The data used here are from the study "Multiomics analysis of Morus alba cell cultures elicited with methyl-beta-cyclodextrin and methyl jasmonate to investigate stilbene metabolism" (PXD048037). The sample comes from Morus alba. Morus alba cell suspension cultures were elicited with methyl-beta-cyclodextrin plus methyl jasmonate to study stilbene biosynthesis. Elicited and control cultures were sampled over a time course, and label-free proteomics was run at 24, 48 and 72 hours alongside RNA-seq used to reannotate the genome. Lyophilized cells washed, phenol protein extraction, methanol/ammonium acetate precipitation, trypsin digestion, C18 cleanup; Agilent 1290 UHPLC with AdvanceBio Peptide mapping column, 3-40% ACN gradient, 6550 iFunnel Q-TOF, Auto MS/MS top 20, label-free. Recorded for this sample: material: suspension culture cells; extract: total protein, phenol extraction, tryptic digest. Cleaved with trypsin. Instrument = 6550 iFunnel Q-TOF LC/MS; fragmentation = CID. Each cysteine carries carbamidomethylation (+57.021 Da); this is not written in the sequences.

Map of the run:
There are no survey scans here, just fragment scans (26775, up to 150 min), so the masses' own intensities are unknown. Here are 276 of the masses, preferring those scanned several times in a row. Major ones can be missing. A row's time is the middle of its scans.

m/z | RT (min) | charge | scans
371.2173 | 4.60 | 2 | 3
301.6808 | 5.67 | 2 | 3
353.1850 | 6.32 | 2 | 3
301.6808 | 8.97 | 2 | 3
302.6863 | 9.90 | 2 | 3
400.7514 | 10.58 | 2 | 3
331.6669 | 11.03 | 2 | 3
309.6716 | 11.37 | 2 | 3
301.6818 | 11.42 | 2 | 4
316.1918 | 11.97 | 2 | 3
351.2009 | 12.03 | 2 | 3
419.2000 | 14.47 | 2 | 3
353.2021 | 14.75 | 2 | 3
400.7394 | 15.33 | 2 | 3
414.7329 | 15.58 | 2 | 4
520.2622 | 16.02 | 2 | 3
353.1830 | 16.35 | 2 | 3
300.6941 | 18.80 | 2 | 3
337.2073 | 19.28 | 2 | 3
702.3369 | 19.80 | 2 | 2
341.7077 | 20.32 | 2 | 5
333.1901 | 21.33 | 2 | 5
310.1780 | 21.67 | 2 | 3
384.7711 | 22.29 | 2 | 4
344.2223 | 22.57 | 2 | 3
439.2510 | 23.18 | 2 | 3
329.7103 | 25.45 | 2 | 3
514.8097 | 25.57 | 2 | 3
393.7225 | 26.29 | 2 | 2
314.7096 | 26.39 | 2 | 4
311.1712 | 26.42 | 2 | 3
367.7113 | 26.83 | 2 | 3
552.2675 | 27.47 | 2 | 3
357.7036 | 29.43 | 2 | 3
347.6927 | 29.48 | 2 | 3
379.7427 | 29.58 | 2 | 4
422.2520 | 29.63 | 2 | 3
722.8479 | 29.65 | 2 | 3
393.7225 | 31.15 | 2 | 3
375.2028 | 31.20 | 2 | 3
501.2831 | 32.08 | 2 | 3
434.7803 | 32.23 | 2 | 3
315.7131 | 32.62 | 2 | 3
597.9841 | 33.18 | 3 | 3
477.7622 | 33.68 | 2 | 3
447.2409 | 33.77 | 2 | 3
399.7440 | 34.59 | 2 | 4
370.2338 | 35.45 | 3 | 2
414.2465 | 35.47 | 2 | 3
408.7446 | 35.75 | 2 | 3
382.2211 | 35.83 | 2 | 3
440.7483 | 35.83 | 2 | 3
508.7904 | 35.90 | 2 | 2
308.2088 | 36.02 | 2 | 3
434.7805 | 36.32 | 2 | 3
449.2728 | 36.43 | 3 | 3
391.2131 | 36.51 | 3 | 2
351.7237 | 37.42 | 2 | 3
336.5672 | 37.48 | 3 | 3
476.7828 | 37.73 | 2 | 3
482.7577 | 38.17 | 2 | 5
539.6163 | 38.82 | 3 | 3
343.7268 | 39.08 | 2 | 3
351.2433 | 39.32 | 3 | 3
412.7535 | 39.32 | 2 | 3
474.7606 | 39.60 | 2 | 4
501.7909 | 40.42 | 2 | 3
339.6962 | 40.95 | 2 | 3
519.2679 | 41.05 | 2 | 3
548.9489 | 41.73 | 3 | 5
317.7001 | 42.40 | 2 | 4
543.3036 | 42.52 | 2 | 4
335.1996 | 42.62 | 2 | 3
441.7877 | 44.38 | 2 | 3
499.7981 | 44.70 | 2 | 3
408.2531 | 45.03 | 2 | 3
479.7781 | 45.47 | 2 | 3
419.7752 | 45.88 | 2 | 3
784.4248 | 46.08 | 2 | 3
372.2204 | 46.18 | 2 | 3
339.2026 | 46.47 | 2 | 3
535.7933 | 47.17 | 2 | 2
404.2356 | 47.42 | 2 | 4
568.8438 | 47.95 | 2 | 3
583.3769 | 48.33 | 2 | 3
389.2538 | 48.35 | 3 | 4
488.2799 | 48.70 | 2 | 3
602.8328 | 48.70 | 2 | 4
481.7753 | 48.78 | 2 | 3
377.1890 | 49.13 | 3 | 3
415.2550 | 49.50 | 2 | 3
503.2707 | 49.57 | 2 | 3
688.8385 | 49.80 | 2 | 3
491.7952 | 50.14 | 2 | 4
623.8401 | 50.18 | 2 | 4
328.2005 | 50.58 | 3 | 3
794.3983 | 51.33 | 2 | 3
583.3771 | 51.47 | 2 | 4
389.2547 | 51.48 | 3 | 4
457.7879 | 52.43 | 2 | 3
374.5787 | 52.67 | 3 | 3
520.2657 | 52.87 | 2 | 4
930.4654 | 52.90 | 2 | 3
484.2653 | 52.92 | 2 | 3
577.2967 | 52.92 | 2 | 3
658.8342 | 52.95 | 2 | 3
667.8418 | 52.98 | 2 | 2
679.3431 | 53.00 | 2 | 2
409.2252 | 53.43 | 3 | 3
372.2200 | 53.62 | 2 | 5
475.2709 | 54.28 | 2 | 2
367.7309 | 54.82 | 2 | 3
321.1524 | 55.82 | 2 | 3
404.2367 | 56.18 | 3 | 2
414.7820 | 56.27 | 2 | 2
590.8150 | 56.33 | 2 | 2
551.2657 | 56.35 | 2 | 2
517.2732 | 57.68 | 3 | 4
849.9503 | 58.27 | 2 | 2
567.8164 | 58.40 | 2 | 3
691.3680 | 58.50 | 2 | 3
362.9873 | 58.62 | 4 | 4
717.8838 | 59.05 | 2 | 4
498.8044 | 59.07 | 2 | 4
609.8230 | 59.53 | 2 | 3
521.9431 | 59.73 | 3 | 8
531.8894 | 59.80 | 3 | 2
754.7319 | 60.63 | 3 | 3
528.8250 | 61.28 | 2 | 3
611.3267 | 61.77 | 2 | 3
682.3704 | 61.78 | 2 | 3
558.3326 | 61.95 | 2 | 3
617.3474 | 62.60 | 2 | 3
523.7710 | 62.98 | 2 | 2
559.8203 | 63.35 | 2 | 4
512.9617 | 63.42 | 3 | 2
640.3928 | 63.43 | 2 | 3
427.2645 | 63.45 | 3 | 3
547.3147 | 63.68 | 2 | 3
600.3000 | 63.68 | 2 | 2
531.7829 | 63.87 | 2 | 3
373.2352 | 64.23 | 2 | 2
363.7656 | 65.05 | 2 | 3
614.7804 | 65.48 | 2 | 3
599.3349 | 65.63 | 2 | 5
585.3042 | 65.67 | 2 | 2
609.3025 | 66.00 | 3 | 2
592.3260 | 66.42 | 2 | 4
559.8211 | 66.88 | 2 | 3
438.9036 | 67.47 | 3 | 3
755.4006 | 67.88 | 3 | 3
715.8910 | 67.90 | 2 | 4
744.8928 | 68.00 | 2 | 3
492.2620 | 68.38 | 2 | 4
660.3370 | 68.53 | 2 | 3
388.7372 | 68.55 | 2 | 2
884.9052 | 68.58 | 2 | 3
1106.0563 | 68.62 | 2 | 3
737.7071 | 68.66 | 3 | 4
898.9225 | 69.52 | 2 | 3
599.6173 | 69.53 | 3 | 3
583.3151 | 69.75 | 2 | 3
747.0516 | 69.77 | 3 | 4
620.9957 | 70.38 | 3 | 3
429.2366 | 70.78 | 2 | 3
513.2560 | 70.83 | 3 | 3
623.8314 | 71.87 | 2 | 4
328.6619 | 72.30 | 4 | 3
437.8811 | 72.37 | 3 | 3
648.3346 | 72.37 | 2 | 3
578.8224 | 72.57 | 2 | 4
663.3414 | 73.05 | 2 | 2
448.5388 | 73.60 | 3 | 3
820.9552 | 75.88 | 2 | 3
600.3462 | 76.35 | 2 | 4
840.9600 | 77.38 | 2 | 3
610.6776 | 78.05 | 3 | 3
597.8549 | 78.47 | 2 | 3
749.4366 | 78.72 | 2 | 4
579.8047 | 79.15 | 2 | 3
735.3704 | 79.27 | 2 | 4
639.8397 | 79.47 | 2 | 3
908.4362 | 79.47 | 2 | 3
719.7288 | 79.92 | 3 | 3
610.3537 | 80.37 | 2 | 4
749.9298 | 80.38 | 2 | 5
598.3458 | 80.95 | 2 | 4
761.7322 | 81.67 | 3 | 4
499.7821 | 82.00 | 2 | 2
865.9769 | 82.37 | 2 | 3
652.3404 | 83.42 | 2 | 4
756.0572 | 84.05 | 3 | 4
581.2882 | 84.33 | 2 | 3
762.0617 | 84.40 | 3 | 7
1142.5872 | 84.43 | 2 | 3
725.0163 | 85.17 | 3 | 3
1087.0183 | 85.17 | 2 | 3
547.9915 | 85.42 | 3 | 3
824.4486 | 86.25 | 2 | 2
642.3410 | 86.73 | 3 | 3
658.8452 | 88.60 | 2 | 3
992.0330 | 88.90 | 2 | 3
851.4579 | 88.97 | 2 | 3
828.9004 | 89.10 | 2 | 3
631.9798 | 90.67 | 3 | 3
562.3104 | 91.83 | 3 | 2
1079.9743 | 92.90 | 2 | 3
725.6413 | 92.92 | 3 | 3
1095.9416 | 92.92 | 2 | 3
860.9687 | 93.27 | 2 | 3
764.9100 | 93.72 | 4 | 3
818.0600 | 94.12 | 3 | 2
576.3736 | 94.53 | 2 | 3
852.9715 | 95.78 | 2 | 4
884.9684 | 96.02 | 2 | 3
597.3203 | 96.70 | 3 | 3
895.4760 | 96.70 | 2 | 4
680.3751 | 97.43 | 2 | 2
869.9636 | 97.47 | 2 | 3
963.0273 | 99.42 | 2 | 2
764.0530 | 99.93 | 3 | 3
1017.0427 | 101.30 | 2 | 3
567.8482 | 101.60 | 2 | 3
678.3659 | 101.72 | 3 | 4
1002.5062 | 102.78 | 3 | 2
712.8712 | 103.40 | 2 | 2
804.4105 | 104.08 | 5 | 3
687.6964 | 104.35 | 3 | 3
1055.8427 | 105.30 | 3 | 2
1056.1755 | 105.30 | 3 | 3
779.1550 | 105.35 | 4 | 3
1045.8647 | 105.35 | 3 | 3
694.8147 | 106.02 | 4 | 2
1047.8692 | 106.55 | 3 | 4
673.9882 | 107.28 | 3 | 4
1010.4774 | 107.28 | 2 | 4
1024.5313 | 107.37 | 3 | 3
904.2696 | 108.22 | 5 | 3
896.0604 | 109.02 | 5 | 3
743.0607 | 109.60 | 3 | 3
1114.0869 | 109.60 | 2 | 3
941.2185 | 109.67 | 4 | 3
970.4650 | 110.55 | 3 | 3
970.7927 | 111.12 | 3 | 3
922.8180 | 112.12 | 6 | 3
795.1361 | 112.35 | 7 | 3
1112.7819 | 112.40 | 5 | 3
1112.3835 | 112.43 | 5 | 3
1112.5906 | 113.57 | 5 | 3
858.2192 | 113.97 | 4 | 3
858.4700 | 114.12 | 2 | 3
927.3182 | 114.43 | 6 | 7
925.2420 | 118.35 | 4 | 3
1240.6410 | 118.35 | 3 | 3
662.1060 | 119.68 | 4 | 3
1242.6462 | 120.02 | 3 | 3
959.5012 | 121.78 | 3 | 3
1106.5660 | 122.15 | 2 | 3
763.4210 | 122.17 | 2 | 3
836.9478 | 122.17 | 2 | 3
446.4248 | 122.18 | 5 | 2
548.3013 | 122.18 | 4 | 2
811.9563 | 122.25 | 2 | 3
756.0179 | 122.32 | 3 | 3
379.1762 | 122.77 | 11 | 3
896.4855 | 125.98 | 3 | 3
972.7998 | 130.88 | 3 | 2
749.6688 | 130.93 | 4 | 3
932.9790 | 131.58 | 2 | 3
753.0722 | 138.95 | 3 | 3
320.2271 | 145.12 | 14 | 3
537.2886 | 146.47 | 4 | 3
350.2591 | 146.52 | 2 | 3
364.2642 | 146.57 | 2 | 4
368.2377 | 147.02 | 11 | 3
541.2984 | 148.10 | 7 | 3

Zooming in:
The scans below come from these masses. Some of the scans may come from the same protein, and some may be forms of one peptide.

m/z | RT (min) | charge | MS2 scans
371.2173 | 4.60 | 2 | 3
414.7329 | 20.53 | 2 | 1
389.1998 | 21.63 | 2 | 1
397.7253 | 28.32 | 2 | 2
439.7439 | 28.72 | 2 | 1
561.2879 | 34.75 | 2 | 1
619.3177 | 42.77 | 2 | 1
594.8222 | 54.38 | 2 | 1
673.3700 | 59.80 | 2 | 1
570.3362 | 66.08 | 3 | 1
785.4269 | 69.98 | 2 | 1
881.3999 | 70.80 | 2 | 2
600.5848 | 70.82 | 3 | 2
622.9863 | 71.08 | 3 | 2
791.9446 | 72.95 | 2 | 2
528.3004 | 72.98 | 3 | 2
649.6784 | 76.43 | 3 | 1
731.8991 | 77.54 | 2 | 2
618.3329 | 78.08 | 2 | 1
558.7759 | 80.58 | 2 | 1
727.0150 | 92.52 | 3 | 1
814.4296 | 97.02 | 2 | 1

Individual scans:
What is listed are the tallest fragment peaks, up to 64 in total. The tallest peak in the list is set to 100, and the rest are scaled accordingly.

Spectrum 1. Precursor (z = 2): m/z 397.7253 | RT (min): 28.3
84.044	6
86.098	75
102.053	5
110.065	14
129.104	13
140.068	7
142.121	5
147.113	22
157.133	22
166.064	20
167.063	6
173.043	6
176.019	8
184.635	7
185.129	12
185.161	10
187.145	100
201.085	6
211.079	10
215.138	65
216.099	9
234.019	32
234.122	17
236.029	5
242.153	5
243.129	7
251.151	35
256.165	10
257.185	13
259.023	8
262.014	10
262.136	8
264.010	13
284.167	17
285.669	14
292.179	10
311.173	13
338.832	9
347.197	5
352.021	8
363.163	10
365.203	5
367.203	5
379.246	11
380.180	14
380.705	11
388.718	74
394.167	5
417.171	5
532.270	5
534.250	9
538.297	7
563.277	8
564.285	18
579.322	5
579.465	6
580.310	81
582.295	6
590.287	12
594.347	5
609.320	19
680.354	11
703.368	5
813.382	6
Assignment: IAALYDK isolated at M+1 - possible
Source protein: phosphoenolpyruvate carboxylase (L484_010342, W9RNP2, Morus notabilis), if the peptide is right
Peak annotations:
mz,ion
147.11,y1
262.14,y2
538.30,y4
609.32,y5
680.35,y6
185.13,b2
256.17,b3
157.13,a2
388.72,parent-NH3++
86.10,immonium L/I

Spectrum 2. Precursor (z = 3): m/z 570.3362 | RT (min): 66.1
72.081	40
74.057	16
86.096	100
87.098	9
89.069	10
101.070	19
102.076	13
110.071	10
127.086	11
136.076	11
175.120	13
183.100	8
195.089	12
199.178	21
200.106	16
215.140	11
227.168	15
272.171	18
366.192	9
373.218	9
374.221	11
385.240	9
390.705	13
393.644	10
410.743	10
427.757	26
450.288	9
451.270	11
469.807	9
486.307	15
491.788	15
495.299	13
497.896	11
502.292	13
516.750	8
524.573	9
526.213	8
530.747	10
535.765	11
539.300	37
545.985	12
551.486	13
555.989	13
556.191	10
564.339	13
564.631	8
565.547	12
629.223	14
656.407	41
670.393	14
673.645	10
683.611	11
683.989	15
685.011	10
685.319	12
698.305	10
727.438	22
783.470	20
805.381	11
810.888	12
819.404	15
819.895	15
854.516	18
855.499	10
Assignment: RPITTTLAQAGLLTPR - probable
Source protein: Sulfite reductase [ferredoxin], chloroplastic (L484_015306, W9RR24, Morus notabilis)
Peak annotations:
mz,ion
175.12,y1
272.17,y2
373.22,y3
486.31,y4
656.41,y6
727.44,y7
855.50,y8
670.39,b6
783.47,b7
854.52,b8
427.76,b8++
491.79,b9++
450.29,b4-H2O
451.27,b4-NH3
564.34,parent-H2O+++
385.24,internal GLLT
86.10,immonium L/I
101.07,immonium Q

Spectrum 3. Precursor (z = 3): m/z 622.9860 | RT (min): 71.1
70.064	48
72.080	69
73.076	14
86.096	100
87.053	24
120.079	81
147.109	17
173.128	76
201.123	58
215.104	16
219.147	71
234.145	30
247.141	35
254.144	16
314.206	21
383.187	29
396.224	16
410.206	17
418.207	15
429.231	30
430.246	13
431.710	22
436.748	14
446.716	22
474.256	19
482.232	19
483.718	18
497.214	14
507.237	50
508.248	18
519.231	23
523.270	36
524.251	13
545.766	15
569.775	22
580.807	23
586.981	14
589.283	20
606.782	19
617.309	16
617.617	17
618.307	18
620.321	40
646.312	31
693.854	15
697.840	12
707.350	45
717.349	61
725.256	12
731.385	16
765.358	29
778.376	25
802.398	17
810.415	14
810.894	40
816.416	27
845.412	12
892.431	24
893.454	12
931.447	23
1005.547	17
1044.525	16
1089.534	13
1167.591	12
Assignment: FVYAHFPINASITS[+27.9949]GSK - possible; or FVYAHFPINASIT[+27.9949]SGSK - unlikely; or FVYAHFPINASITSGS[+27.9949]K - unlikely
Source protein: 60S ribosomal protein L9 (L484_000672, W9SMP3, Morus notabilis)
Peak annotations (top candidate):
mz,ion
147.11,y1
234.15,y2
507.24,y5
620.32,y6
707.35,y7
778.38,y8
892.43,y9
446.72,y9++
693.85,y13++
810.89,y15++
247.14,b2
410.21,b3
618.31,b5
765.36,b6
383.19,b6++
431.71,b7++
1089.53,b9
580.81,b10++
731.39,b13++
802.40,y15-NH3++
219.15,a2
617.31,parent-NH3+++
173.13,internal SI-CO
201.12,internal SI
396.22,internal PINA
519.23,internal YAHF
70.06,immonium P
72.08,immonium V
86.10,immonium L/I
87.05,immonium N
120.08,immonium F

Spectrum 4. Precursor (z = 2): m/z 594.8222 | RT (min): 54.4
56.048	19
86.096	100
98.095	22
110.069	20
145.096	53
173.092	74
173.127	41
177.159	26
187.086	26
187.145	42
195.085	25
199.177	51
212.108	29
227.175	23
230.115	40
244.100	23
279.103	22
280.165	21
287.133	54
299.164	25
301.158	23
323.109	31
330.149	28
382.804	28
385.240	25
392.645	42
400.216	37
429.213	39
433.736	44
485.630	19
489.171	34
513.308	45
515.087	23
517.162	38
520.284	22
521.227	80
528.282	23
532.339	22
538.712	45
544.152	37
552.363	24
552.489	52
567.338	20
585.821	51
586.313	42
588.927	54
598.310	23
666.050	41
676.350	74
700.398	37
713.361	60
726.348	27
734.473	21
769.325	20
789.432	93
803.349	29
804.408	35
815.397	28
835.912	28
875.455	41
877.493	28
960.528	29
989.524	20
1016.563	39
Assignment: no reliable match

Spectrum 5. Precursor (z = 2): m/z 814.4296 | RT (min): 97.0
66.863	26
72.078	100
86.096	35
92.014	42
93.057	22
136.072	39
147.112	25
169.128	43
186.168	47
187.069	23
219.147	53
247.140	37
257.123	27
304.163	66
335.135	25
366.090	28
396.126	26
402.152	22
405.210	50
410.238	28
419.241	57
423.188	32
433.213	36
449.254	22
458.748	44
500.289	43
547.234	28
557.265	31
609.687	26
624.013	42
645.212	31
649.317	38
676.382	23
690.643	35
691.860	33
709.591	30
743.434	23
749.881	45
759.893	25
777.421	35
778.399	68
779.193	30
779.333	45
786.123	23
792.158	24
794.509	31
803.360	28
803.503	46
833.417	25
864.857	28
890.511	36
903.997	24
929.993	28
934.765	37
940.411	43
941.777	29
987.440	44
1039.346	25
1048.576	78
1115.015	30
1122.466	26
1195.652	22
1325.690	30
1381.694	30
Assignment: VFGEFGTITSAVLMR - confident
Source protein: Polyadenylate-binding protein (L484_002253, W9SEC5, Morus notabilis)
Peak annotations:
mz,ion
419.24,y3
676.38,y6
777.42,y7
890.51,y8
1048.58,y10
1195.65,y11
1381.69,y13
247.14,b2
304.16,b3
433.21,b4
833.42,b8-H2O
219.15,a2
405.21,a4
72.08,immonium V
86.10,immonium L/I

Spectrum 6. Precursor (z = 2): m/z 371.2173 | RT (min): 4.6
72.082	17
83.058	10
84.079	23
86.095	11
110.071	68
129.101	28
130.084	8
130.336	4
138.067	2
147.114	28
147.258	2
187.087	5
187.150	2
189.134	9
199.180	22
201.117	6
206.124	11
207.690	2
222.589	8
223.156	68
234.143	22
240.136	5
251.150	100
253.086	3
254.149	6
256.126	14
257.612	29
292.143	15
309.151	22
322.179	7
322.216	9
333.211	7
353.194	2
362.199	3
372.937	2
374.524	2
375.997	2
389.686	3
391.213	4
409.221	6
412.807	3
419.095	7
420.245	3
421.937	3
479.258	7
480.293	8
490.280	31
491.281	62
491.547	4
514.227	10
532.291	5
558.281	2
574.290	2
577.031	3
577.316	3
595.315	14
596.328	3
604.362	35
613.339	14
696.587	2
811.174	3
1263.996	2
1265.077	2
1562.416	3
Assignment: HIASVSK - confident
Source protein: Glyceraldehyde-3-phosphate dehydrogenase (L484_006727, W9RTC6, Morus notabilis)
Peak annotations:
mz,ion
147.11,y1
234.14,y2
333.21,y3
420.25,y4
491.28,y5
604.36,y6
251.15,b2
409.22,b4
595.32,b6
129.10,y1-H2O
130.08,y1-NH3
391.21,b4-H2O
490.28,b5-H2O
577.32,b6-H2O
223.16,a2
72.08,immonium V
86.10,immonium L/I
110.07,immonium H

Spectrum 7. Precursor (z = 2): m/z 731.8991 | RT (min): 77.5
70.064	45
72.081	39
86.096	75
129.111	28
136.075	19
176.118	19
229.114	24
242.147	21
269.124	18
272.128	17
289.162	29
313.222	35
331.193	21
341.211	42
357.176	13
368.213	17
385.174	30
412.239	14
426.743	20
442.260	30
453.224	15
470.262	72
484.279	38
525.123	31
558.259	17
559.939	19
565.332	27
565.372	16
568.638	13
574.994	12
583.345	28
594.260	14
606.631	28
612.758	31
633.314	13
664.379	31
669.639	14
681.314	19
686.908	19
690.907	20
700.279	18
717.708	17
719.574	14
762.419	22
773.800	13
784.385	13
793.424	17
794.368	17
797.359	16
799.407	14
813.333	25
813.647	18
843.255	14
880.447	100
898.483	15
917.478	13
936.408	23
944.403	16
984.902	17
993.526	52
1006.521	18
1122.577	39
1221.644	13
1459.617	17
Assignment: AGIVEISEVIYNR - confident
Source protein: 31 kDa ribonucleoprotein (L484_018949, W9RV57, Morus notabilis)
Peak annotations:
mz,ion
289.16,y2
664.38,y5
793.42,y6
880.45,y7
993.53,y8
1122.58,y9
1221.64,y10
242.15,b3
470.26,b5
583.35,b6
799.41,b8
898.48,b9
565.33,b6-H2O
72.08,immonium V
86.10,immonium L/I
136.08,immonium Y

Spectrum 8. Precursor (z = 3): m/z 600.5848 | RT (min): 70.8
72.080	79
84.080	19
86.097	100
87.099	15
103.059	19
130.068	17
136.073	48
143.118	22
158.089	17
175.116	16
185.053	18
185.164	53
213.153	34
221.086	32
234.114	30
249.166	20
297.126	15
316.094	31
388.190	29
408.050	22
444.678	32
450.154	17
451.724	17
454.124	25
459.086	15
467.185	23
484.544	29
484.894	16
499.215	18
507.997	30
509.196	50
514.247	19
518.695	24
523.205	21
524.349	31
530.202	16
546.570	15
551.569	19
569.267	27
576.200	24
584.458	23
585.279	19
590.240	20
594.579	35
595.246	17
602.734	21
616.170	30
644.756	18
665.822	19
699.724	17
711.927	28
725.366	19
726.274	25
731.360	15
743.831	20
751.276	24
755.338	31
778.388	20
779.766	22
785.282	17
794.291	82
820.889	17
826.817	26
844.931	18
Assignment: LVSWYDNEWGYSSR with a calcium ion in place of two protons (+37.947 Da) (unlocalised) - possible
Source protein: Glyceraldehyde-3-phosphate dehydrogenase (L484_006727, W9RTC6, Morus notabilis), if the peptide is right
Peak annotations:
mz,ion
175.12,y1
569.27,y5
755.34,y6
518.70,y8++
576.20,y9++
794.29,y12++
158.09,y1-NH3
785.28,y12-H2O++
185.16,a2
594.58,parent-H2O+++
72.08,immonium V
86.10,immonium L/I
136.07,immonium Y
87.10,immonium L/I M+1

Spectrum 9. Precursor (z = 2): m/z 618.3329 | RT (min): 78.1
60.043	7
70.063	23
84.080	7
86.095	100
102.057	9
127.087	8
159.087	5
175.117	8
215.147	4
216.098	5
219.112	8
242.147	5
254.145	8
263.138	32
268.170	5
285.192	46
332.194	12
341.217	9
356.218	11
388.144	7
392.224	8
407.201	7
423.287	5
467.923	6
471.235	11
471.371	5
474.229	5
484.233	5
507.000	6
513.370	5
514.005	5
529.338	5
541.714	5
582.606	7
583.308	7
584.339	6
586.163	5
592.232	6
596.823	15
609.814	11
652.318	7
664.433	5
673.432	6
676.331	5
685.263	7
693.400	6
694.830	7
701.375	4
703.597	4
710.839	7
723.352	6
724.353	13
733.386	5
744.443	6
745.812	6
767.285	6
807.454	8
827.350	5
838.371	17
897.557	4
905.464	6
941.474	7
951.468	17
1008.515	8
Assignment: LK[+43.0058]IDAWFGSR - probable
Source protein: 60S ribosomal protein L9 (L484_000672, W9SMP3, Morus notabilis)
Peak annotations:
mz,ion
175.12,y1
652.32,y5
723.35,y6
838.37,y7
951.47,y8
285.19,b2
584.34,b5
268.17,b2-NH3
609.81,parent-NH3++
86.10,immonium L/I

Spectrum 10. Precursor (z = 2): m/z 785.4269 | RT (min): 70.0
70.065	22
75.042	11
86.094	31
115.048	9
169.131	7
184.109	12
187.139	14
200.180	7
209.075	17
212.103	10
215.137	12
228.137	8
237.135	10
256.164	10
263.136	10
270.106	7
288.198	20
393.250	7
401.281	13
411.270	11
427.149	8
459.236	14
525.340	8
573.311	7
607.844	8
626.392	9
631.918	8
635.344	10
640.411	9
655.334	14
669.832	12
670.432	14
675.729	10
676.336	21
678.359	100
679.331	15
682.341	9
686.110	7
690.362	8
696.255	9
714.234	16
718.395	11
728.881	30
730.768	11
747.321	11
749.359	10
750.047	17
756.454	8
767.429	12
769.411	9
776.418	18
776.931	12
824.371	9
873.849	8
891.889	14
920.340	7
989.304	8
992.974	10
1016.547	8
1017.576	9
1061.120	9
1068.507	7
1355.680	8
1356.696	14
Assignment: LTPNQNIILCDIR - probable
Source protein: Sulfite reductase [ferredoxin], chloroplastic (L484_015306, W9RR24, Morus notabilis)
Peak annotations:
mz,ion
288.20,y2
676.34,y5
1016.55,y8
1355.68,y11
678.36,y11++
728.88,y12++
215.14,b2
669.83,y11-NH3++
187.14,a2
776.42,parent-H2O++
70.07,immonium P
86.09,immonium L/I

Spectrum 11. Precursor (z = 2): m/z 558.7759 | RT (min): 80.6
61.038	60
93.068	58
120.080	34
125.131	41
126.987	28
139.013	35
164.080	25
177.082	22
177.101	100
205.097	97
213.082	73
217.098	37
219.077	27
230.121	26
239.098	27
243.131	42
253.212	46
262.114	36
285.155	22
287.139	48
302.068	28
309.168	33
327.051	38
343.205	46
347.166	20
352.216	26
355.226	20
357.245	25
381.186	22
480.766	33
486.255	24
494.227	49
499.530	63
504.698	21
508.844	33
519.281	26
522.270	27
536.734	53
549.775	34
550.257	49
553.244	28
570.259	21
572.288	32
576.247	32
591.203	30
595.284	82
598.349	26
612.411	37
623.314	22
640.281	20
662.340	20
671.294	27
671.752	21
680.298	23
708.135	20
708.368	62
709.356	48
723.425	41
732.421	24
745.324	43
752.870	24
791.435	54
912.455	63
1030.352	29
Assignment: GFGFITFGDR - confident
Source protein: Glycine-rich RNA-binding, abscisic acid-inducible protein (L484_017027, W9RWS5, Morus notabilis)
Peak annotations:
mz,ion
347.17,y3
494.23,y4
595.28,y5
708.37,y6
912.46,y8
205.10,b2
262.11,b3
522.27,b5
623.31,b6
177.10,a2
549.78,parent-H2O++
550.26,parent-NH3++
120.08,immonium F

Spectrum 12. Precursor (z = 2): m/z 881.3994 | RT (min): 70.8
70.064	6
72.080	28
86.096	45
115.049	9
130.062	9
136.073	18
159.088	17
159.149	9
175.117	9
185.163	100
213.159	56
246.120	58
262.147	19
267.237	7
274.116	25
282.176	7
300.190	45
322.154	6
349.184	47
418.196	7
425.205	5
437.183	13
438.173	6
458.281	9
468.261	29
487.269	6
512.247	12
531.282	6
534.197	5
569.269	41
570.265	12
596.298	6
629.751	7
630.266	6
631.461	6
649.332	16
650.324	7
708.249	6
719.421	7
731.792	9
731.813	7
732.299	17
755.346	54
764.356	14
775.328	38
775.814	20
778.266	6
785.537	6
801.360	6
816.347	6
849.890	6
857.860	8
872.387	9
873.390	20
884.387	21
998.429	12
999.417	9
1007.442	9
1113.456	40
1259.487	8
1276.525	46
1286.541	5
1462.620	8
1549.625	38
Assignment: LVSWYDNEWGYSSR - confident
Source protein: Glyceraldehyde-3-phosphate dehydrogenase (L484_006727, W9RTC6, Morus notabilis)
Peak annotations:
mz,ion
175.12,y1
262.15,y2
349.18,y3
512.25,y4
569.27,y5
755.35,y6
884.39,y7
998.43,y8
1113.46,y9
1276.53,y10
1462.62,y11
731.81,y11++
1549.63,y12
775.33,y12++
213.16,b2
300.19,b3
649.33,b5
764.36,b6
1007.44,b8
1259.49,y10-NH3
629.75,y10-H2O++
816.35,y13-NH3++
282.18,b3-H2O
468.26,b4-H2O
185.16,a2
872.39,parent-H2O++
274.12,internal SW
437.18,internal SWY
72.08,immonium V
86.10,immonium L/I
136.07,immonium Y

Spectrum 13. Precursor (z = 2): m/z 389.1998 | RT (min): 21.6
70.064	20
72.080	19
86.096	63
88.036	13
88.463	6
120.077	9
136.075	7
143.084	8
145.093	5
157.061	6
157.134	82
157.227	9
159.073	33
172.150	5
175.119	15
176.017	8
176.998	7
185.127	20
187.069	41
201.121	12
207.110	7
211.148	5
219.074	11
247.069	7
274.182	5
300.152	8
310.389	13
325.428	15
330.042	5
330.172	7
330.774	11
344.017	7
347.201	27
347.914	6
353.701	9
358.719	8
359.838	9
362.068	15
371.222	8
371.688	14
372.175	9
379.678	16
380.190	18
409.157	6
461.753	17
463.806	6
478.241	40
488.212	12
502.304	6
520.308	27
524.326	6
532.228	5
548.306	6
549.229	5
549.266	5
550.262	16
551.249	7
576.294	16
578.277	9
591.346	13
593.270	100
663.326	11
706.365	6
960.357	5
Assignment: ALDMTAR - probable
Source protein: Acylpyruvase FAHD1 (L484_007204, W9SF71, Morus notabilis)
Peak annotations:
mz,ion
175.12,y1
347.20,y3
478.24,y4
593.27,y5
706.37,y6
185.13,b2
300.15,b3
330.17,y3-NH3
157.13,a2
380.19,parent-H2O++
86.10,immonium L/I

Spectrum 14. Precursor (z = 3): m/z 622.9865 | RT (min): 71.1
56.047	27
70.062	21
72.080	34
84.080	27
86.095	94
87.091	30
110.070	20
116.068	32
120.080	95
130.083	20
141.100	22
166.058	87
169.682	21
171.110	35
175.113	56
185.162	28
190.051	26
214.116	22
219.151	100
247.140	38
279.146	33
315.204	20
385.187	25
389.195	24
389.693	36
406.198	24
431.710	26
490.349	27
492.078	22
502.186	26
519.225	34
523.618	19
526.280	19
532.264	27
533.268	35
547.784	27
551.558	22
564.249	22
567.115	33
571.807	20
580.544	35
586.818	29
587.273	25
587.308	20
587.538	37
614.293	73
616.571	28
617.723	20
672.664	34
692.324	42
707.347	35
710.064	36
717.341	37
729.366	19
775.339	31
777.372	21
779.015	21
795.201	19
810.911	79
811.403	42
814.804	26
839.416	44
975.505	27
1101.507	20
Assignment: unidentified

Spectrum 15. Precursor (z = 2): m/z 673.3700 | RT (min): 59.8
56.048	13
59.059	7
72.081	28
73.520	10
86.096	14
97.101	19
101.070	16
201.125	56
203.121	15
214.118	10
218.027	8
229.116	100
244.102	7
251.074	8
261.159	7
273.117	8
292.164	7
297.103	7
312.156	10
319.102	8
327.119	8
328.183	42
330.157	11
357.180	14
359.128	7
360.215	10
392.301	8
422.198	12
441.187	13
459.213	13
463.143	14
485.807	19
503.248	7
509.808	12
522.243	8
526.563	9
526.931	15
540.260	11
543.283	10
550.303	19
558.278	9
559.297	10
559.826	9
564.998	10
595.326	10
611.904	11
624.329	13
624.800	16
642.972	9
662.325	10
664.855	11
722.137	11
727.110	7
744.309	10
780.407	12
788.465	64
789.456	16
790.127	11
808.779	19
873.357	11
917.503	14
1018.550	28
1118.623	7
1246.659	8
Assignment: VEVTEPAQFVVK - probable
Source protein: Single-stranded DNA binding protein Ssb-like OB fold domain-containing protein (L484_012156, W9R7A6, Morus notabilis)
Peak annotations:
mz,ion
788.47,y7
917.50,y8
1018.55,y9
1246.66,y11
229.12,b2
328.18,b3
558.28,b5
550.30,y10-H2O++
540.26,b5-H2O
201.13,a2
664.86,parent-NH3++
72.08,immonium V
101.07,immonium Q

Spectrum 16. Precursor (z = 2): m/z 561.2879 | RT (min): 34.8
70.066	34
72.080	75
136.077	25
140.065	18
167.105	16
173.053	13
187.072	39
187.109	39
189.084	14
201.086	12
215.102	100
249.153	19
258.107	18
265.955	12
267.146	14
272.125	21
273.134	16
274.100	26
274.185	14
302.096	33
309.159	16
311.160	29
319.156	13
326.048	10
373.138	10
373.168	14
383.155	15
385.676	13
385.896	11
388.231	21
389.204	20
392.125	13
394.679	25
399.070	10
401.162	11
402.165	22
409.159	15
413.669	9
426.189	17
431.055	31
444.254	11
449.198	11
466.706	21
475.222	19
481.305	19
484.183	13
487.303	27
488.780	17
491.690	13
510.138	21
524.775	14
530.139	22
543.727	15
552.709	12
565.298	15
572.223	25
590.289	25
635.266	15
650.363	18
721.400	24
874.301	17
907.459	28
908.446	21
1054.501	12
Assignment: VDGEAYVNVR - probable
Source protein: Activator of 90 kDa heat shock protein ATPase-1-like protein (L484_028032, W9SFX3, Morus notabilis)
Peak annotations:
mz,ion
274.19,y2
388.23,y3
487.30,y4
650.36,y5
721.40,y6
907.46,y8
215.10,b2
272.13,b3
401.16,b4
635.27,b6
383.16,b4-H2O
187.11,a2
258.11,internal GEA
302.10,internal DGE
373.14,internal DGEA
72.08,immonium V
136.08,immonium Y

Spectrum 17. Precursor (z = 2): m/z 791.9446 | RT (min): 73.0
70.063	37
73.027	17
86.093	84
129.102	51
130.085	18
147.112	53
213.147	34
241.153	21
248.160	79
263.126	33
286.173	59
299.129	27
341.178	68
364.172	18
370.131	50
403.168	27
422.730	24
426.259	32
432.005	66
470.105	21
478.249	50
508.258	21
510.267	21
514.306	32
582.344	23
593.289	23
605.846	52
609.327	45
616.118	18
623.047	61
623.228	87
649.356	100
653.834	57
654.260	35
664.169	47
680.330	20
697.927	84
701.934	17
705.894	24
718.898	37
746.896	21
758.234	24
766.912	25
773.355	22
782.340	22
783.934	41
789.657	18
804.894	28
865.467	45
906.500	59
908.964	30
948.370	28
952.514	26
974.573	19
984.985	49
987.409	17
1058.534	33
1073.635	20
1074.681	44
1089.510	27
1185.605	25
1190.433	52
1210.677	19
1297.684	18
Assignment: TALSHVENLITGVTK - confident
Source protein: 60S ribosomal protein L9 (L484_000672, W9SMP3, Morus notabilis)
Peak annotations:
mz,ion
147.11,y1
248.16,y2
1073.64,y10
1210.68,y11
605.85,y11++
649.36,y12++
705.89,y13++
286.17,b3
510.27,b5
609.33,b6
718.90,b14++
129.10,y1-H2O
130.09,y1-NH3

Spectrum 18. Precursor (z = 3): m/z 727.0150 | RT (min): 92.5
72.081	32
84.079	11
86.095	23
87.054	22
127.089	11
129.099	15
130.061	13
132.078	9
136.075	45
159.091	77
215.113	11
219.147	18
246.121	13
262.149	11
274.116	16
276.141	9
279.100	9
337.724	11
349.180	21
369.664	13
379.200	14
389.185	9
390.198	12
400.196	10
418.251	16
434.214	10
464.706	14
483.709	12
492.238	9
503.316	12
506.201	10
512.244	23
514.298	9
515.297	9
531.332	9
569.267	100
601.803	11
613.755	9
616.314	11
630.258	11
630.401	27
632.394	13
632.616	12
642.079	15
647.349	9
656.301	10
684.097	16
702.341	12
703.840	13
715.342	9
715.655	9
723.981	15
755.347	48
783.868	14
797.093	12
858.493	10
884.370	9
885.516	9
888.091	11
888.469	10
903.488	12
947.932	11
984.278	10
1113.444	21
Compared with scan 12, the neutral mass is about 417.24 Da heavier. Shared peaks include that scan's y2, y3, y4, y5, y6 and y9. Moved by the same mass: that scan's b2 to 630.40 (b5 here).
Assignment: FVK[+43.0058]LVSWYDNEWGYSSR - likely; or [+43.0058]-FVKLVSWYDNEWGYSSR - unlikely
Source protein: Glyceraldehyde-3-phosphate dehydrogenase (L484_006727, W9RTC6, Morus notabilis)
Peak annotations (top candidate):
mz,ion
262.15,y2
349.18,y3
512.24,y4
569.27,y5
755.35,y6
1113.44,y9
418.25,b3
531.33,b4
630.40,b5
369.66,y6-NH3++
630.26,y10-NH3++
514.30,b4-NH3
885.52,b7-H2O
703.84,b11-H2O++
219.15,a2
246.12,internal SW-CO
274.12,internal SW
72.08,immonium V
86.10,immonium L/I
87.05,immonium N
136.08,immonium Y
159.09,immonium W

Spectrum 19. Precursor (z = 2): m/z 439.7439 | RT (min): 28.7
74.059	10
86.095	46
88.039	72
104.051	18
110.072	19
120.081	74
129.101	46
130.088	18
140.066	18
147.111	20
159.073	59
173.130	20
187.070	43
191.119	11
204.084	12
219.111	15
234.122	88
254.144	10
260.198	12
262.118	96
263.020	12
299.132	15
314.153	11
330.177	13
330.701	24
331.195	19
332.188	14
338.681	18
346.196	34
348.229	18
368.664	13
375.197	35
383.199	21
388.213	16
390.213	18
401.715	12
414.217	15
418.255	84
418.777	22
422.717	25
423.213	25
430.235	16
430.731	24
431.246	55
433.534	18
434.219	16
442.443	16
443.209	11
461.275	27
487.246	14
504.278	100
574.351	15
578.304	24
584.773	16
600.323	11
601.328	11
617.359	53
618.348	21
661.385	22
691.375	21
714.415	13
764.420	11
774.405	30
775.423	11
Assignment: NFLGEK[+43.0058]K - probable
Source protein: 60S ribosomal protein L9 (L484_000672, W9SMP3, Morus notabilis)
Peak annotations:
mz,ion
147.11,y1
504.28,y4
617.36,y5
764.42,y6
262.12,b2
375.20,b3
129.10,y1-H2O
130.09,y1-NH3
430.24,y3-NH3
487.25,y4-NH3
600.32,y5-NH3
414.22,b4-H2O
234.12,a2
430.73,parent-H2O++
86.10,immonium L/I
120.08,immonium F

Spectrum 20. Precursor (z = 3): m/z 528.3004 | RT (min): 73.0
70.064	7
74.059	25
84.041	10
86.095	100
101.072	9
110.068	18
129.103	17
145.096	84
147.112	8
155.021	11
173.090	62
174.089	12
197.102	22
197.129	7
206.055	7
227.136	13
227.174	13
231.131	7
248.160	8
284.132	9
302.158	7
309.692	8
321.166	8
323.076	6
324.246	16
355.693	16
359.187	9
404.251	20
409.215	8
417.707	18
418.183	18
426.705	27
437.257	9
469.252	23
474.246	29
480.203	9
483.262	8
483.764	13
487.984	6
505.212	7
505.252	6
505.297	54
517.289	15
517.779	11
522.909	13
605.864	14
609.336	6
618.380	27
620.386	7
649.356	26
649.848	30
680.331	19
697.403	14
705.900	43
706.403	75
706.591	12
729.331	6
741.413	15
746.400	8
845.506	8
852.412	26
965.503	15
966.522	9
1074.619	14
Same neutral mass as scan 17, in a different charge state and at about the same time. Shared peaks include scan 17's b6, y1, y2, y12++ and y13++.
Assignment: TALSHVENLITGVTK - confident
Source protein: 60S ribosomal protein L9 (L484_000672, W9SMP3, Morus notabilis)
Peak annotations:
mz,ion
147.11,y1
74.06,y1++
248.16,y2
404.25,y4
505.30,y5
618.38,y6
309.69,y6++
845.51,y8
649.36,y12++
705.90,y13++
741.41,y14++
173.09,b2
609.34,b6
852.41,b8
965.50,b9
483.26,b9++
129.10,y1-H2O
231.13,y2-NH3
417.71,b8-H2O++
474.25,b9-H2O++
145.10,a2
227.17,internal LI
409.22,internal ALSH
86.10,immonium L/I
110.07,immonium H

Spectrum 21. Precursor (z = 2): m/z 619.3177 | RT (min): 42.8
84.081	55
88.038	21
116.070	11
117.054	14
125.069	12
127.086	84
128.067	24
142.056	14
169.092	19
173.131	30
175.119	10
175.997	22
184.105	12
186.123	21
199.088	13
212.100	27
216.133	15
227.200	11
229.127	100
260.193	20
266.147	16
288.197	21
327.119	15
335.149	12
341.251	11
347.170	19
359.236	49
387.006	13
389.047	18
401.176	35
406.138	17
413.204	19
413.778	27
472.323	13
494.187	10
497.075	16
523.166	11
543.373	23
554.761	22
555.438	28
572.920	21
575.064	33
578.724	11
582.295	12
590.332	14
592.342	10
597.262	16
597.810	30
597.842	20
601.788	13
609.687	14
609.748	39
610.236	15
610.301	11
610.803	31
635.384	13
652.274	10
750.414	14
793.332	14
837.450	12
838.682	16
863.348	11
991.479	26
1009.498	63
Assignment: GK[+43.0058]DGSDYIALR - probable
Source protein: 20 kDa chaperonin, chloroplastic (L484_004086, W9R4V1, Morus notabilis)
Peak annotations:
mz,ion
175.12,y1
359.24,y3
472.32,y4
635.38,y5
750.41,y6
837.45,y7
1009.50,y9
229.13,b2
401.18,b4
991.48,y9-H2O
582.30,y10-NH3++
212.10,b2-NH3
610.30,parent-H2O++
610.80,parent-NH3++
88.04,immonium D

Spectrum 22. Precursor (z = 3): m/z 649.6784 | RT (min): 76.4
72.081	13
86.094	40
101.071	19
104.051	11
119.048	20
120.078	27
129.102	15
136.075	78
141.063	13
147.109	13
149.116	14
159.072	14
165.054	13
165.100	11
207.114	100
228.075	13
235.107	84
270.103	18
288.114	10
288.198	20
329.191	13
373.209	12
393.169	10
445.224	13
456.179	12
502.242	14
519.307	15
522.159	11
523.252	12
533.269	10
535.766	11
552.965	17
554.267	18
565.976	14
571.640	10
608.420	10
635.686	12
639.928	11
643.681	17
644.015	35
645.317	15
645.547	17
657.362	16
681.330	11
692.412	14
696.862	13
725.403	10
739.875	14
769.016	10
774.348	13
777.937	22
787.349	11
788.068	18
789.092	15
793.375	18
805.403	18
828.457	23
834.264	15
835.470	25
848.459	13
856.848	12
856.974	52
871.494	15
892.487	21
Assignment: none found

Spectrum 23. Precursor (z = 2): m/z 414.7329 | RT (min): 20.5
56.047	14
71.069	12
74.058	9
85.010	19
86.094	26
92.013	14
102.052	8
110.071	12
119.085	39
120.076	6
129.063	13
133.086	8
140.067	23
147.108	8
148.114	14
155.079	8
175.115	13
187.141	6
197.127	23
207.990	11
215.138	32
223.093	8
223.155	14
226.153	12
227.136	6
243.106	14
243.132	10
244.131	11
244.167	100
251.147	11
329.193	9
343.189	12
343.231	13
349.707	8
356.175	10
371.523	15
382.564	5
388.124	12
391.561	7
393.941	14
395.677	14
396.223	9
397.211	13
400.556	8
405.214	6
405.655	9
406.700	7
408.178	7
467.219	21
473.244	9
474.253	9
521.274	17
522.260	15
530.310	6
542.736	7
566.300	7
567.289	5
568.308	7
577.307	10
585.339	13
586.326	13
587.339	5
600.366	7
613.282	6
Assignment: ELGNAVPK isolated at M+1 - probable
Source protein: Acylpyruvase FAHD1 (L484_007204, W9SF71, Morus notabilis)
Peak annotations:
mz,ion
244.17,y2
343.23,y3
585.34,y6
349.71,y7++
243.13,b2
226.15,y2-H2O
227.14,y2-NH3
568.31,y6-NH3
467.22,b5-H2O
566.30,b6-H2O
102.05,a1
215.14,a2
243.11,internal GNA
86.09,immonium L/I

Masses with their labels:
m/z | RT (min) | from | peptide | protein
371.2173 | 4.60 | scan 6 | HIASVSK | Glyceraldehyde-3-phosphate dehydrogenase (W9RTC6)
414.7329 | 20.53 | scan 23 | ELGNAVPK isolated at M+1 | Acylpyruvase FAHD1 (W9SF71)
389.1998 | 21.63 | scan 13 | ALDMTAR | Acylpyruvase FAHD1 (W9SF71)
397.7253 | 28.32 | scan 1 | IAALYDK isolated at M+1 (uncertain) | phosphoenolpyruvate carboxylase (W9RNP2), if the peptide is right
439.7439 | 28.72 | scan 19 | NFLGEK[+43.0058]K | 60S ribosomal protein L9 (W9SMP3)
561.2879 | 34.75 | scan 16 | VDGEAYVNVR | Activator of 90 kDa heat shock protein ATPase-1-like protein (W9SFX3)
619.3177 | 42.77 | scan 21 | GK[+43.0058]DGSDYIALR | 20 kDa chaperonin, chloroplastic (W9R4V1)
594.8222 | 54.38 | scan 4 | no label | -
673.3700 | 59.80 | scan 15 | VEVTEPAQFVVK | Single-stranded DNA binding protein Ssb-like OB fold domain-containing protein (W9R7A6)
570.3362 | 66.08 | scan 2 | RPITTTLAQAGLLTPR | Sulfite reductase [ferredoxin], chloroplastic (W9RR24)
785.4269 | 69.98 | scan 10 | LTPNQNIILCDIR | Sulfite reductase [ferredoxin], chloroplastic (W9RR24)
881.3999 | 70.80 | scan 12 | LVSWYDNEWGYSSR | Glyceraldehyde-3-phosphate dehydrogenase (W9RTC6)
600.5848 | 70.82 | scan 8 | LVSWYDNEWGYSSR with a calcium ion in place of two protons (+37.947 Da) (unlocalised) (only a guess) | Glyceraldehyde-3-phosphate dehydrogenase (W9RTC6), if the peptide is right
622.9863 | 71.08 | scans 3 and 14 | FVYAHFPINASITS[+27.9949]GSK (site uncertain) | 60S ribosomal protein L9 (W9SMP3)
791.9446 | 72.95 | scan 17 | TALSHVENLITGVTK | 60S ribosomal protein L9 (W9SMP3)
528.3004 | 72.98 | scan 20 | TALSHVENLITGVTK | 60S ribosomal protein L9 (W9SMP3)
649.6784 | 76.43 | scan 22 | no label | -
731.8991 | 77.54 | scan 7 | AGIVEISEVIYNR | 31 kDa ribonucleoprotein (W9RV57)
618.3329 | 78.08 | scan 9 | LK[+43.0058]IDAWFGSR | 60S ribosomal protein L9 (W9SMP3)
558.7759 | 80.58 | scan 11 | GFGFITFGDR | Glycine-rich RNA-binding, abscisic acid-inducible protein (W9RWS5)
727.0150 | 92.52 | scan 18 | FVK[+43.0058]LVSWYDNEWGYSSR (site uncertain) | Glyceraldehyde-3-phosphate dehydrogenase (W9RTC6)
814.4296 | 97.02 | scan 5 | VFGEFGTITSAVLMR | Polyadenylate-binding protein (W9SEC5)

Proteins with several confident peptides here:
- Scans 2 and 10: 2 peptides of Sulfite reductase [ferredoxin], chloroplastic (L484_015306, W9RR24, Morus notabilis). These scans cover residues 456-468 and 473-488 of its 690 residues.
- Scans 3, 9, 17, 19 and 20: 4 peptides of 60S ribosomal protein L9 (L484_000672, W9SMP3, Morus notabilis). These scans cover residues 58-67, 75-89, 97-113 and 119-125 of its 194 residues.
- Scans 6, 12 and 18: 3 peptides of Glyceraldehyde-3-phosphate dehydrogenase (L484_006727, W9RTC6, Morus notabilis). These scans cover residues 312-328 and 335-341 of its 341 residues. Scan 8 may belong here too.
- Scans 13 and 23: 2 peptides of Acylpyruvase FAHD1 (L484_007204, W9SF71, Morus notabilis). These scans cover residues 29-36 and 96-102 of its 221 residues.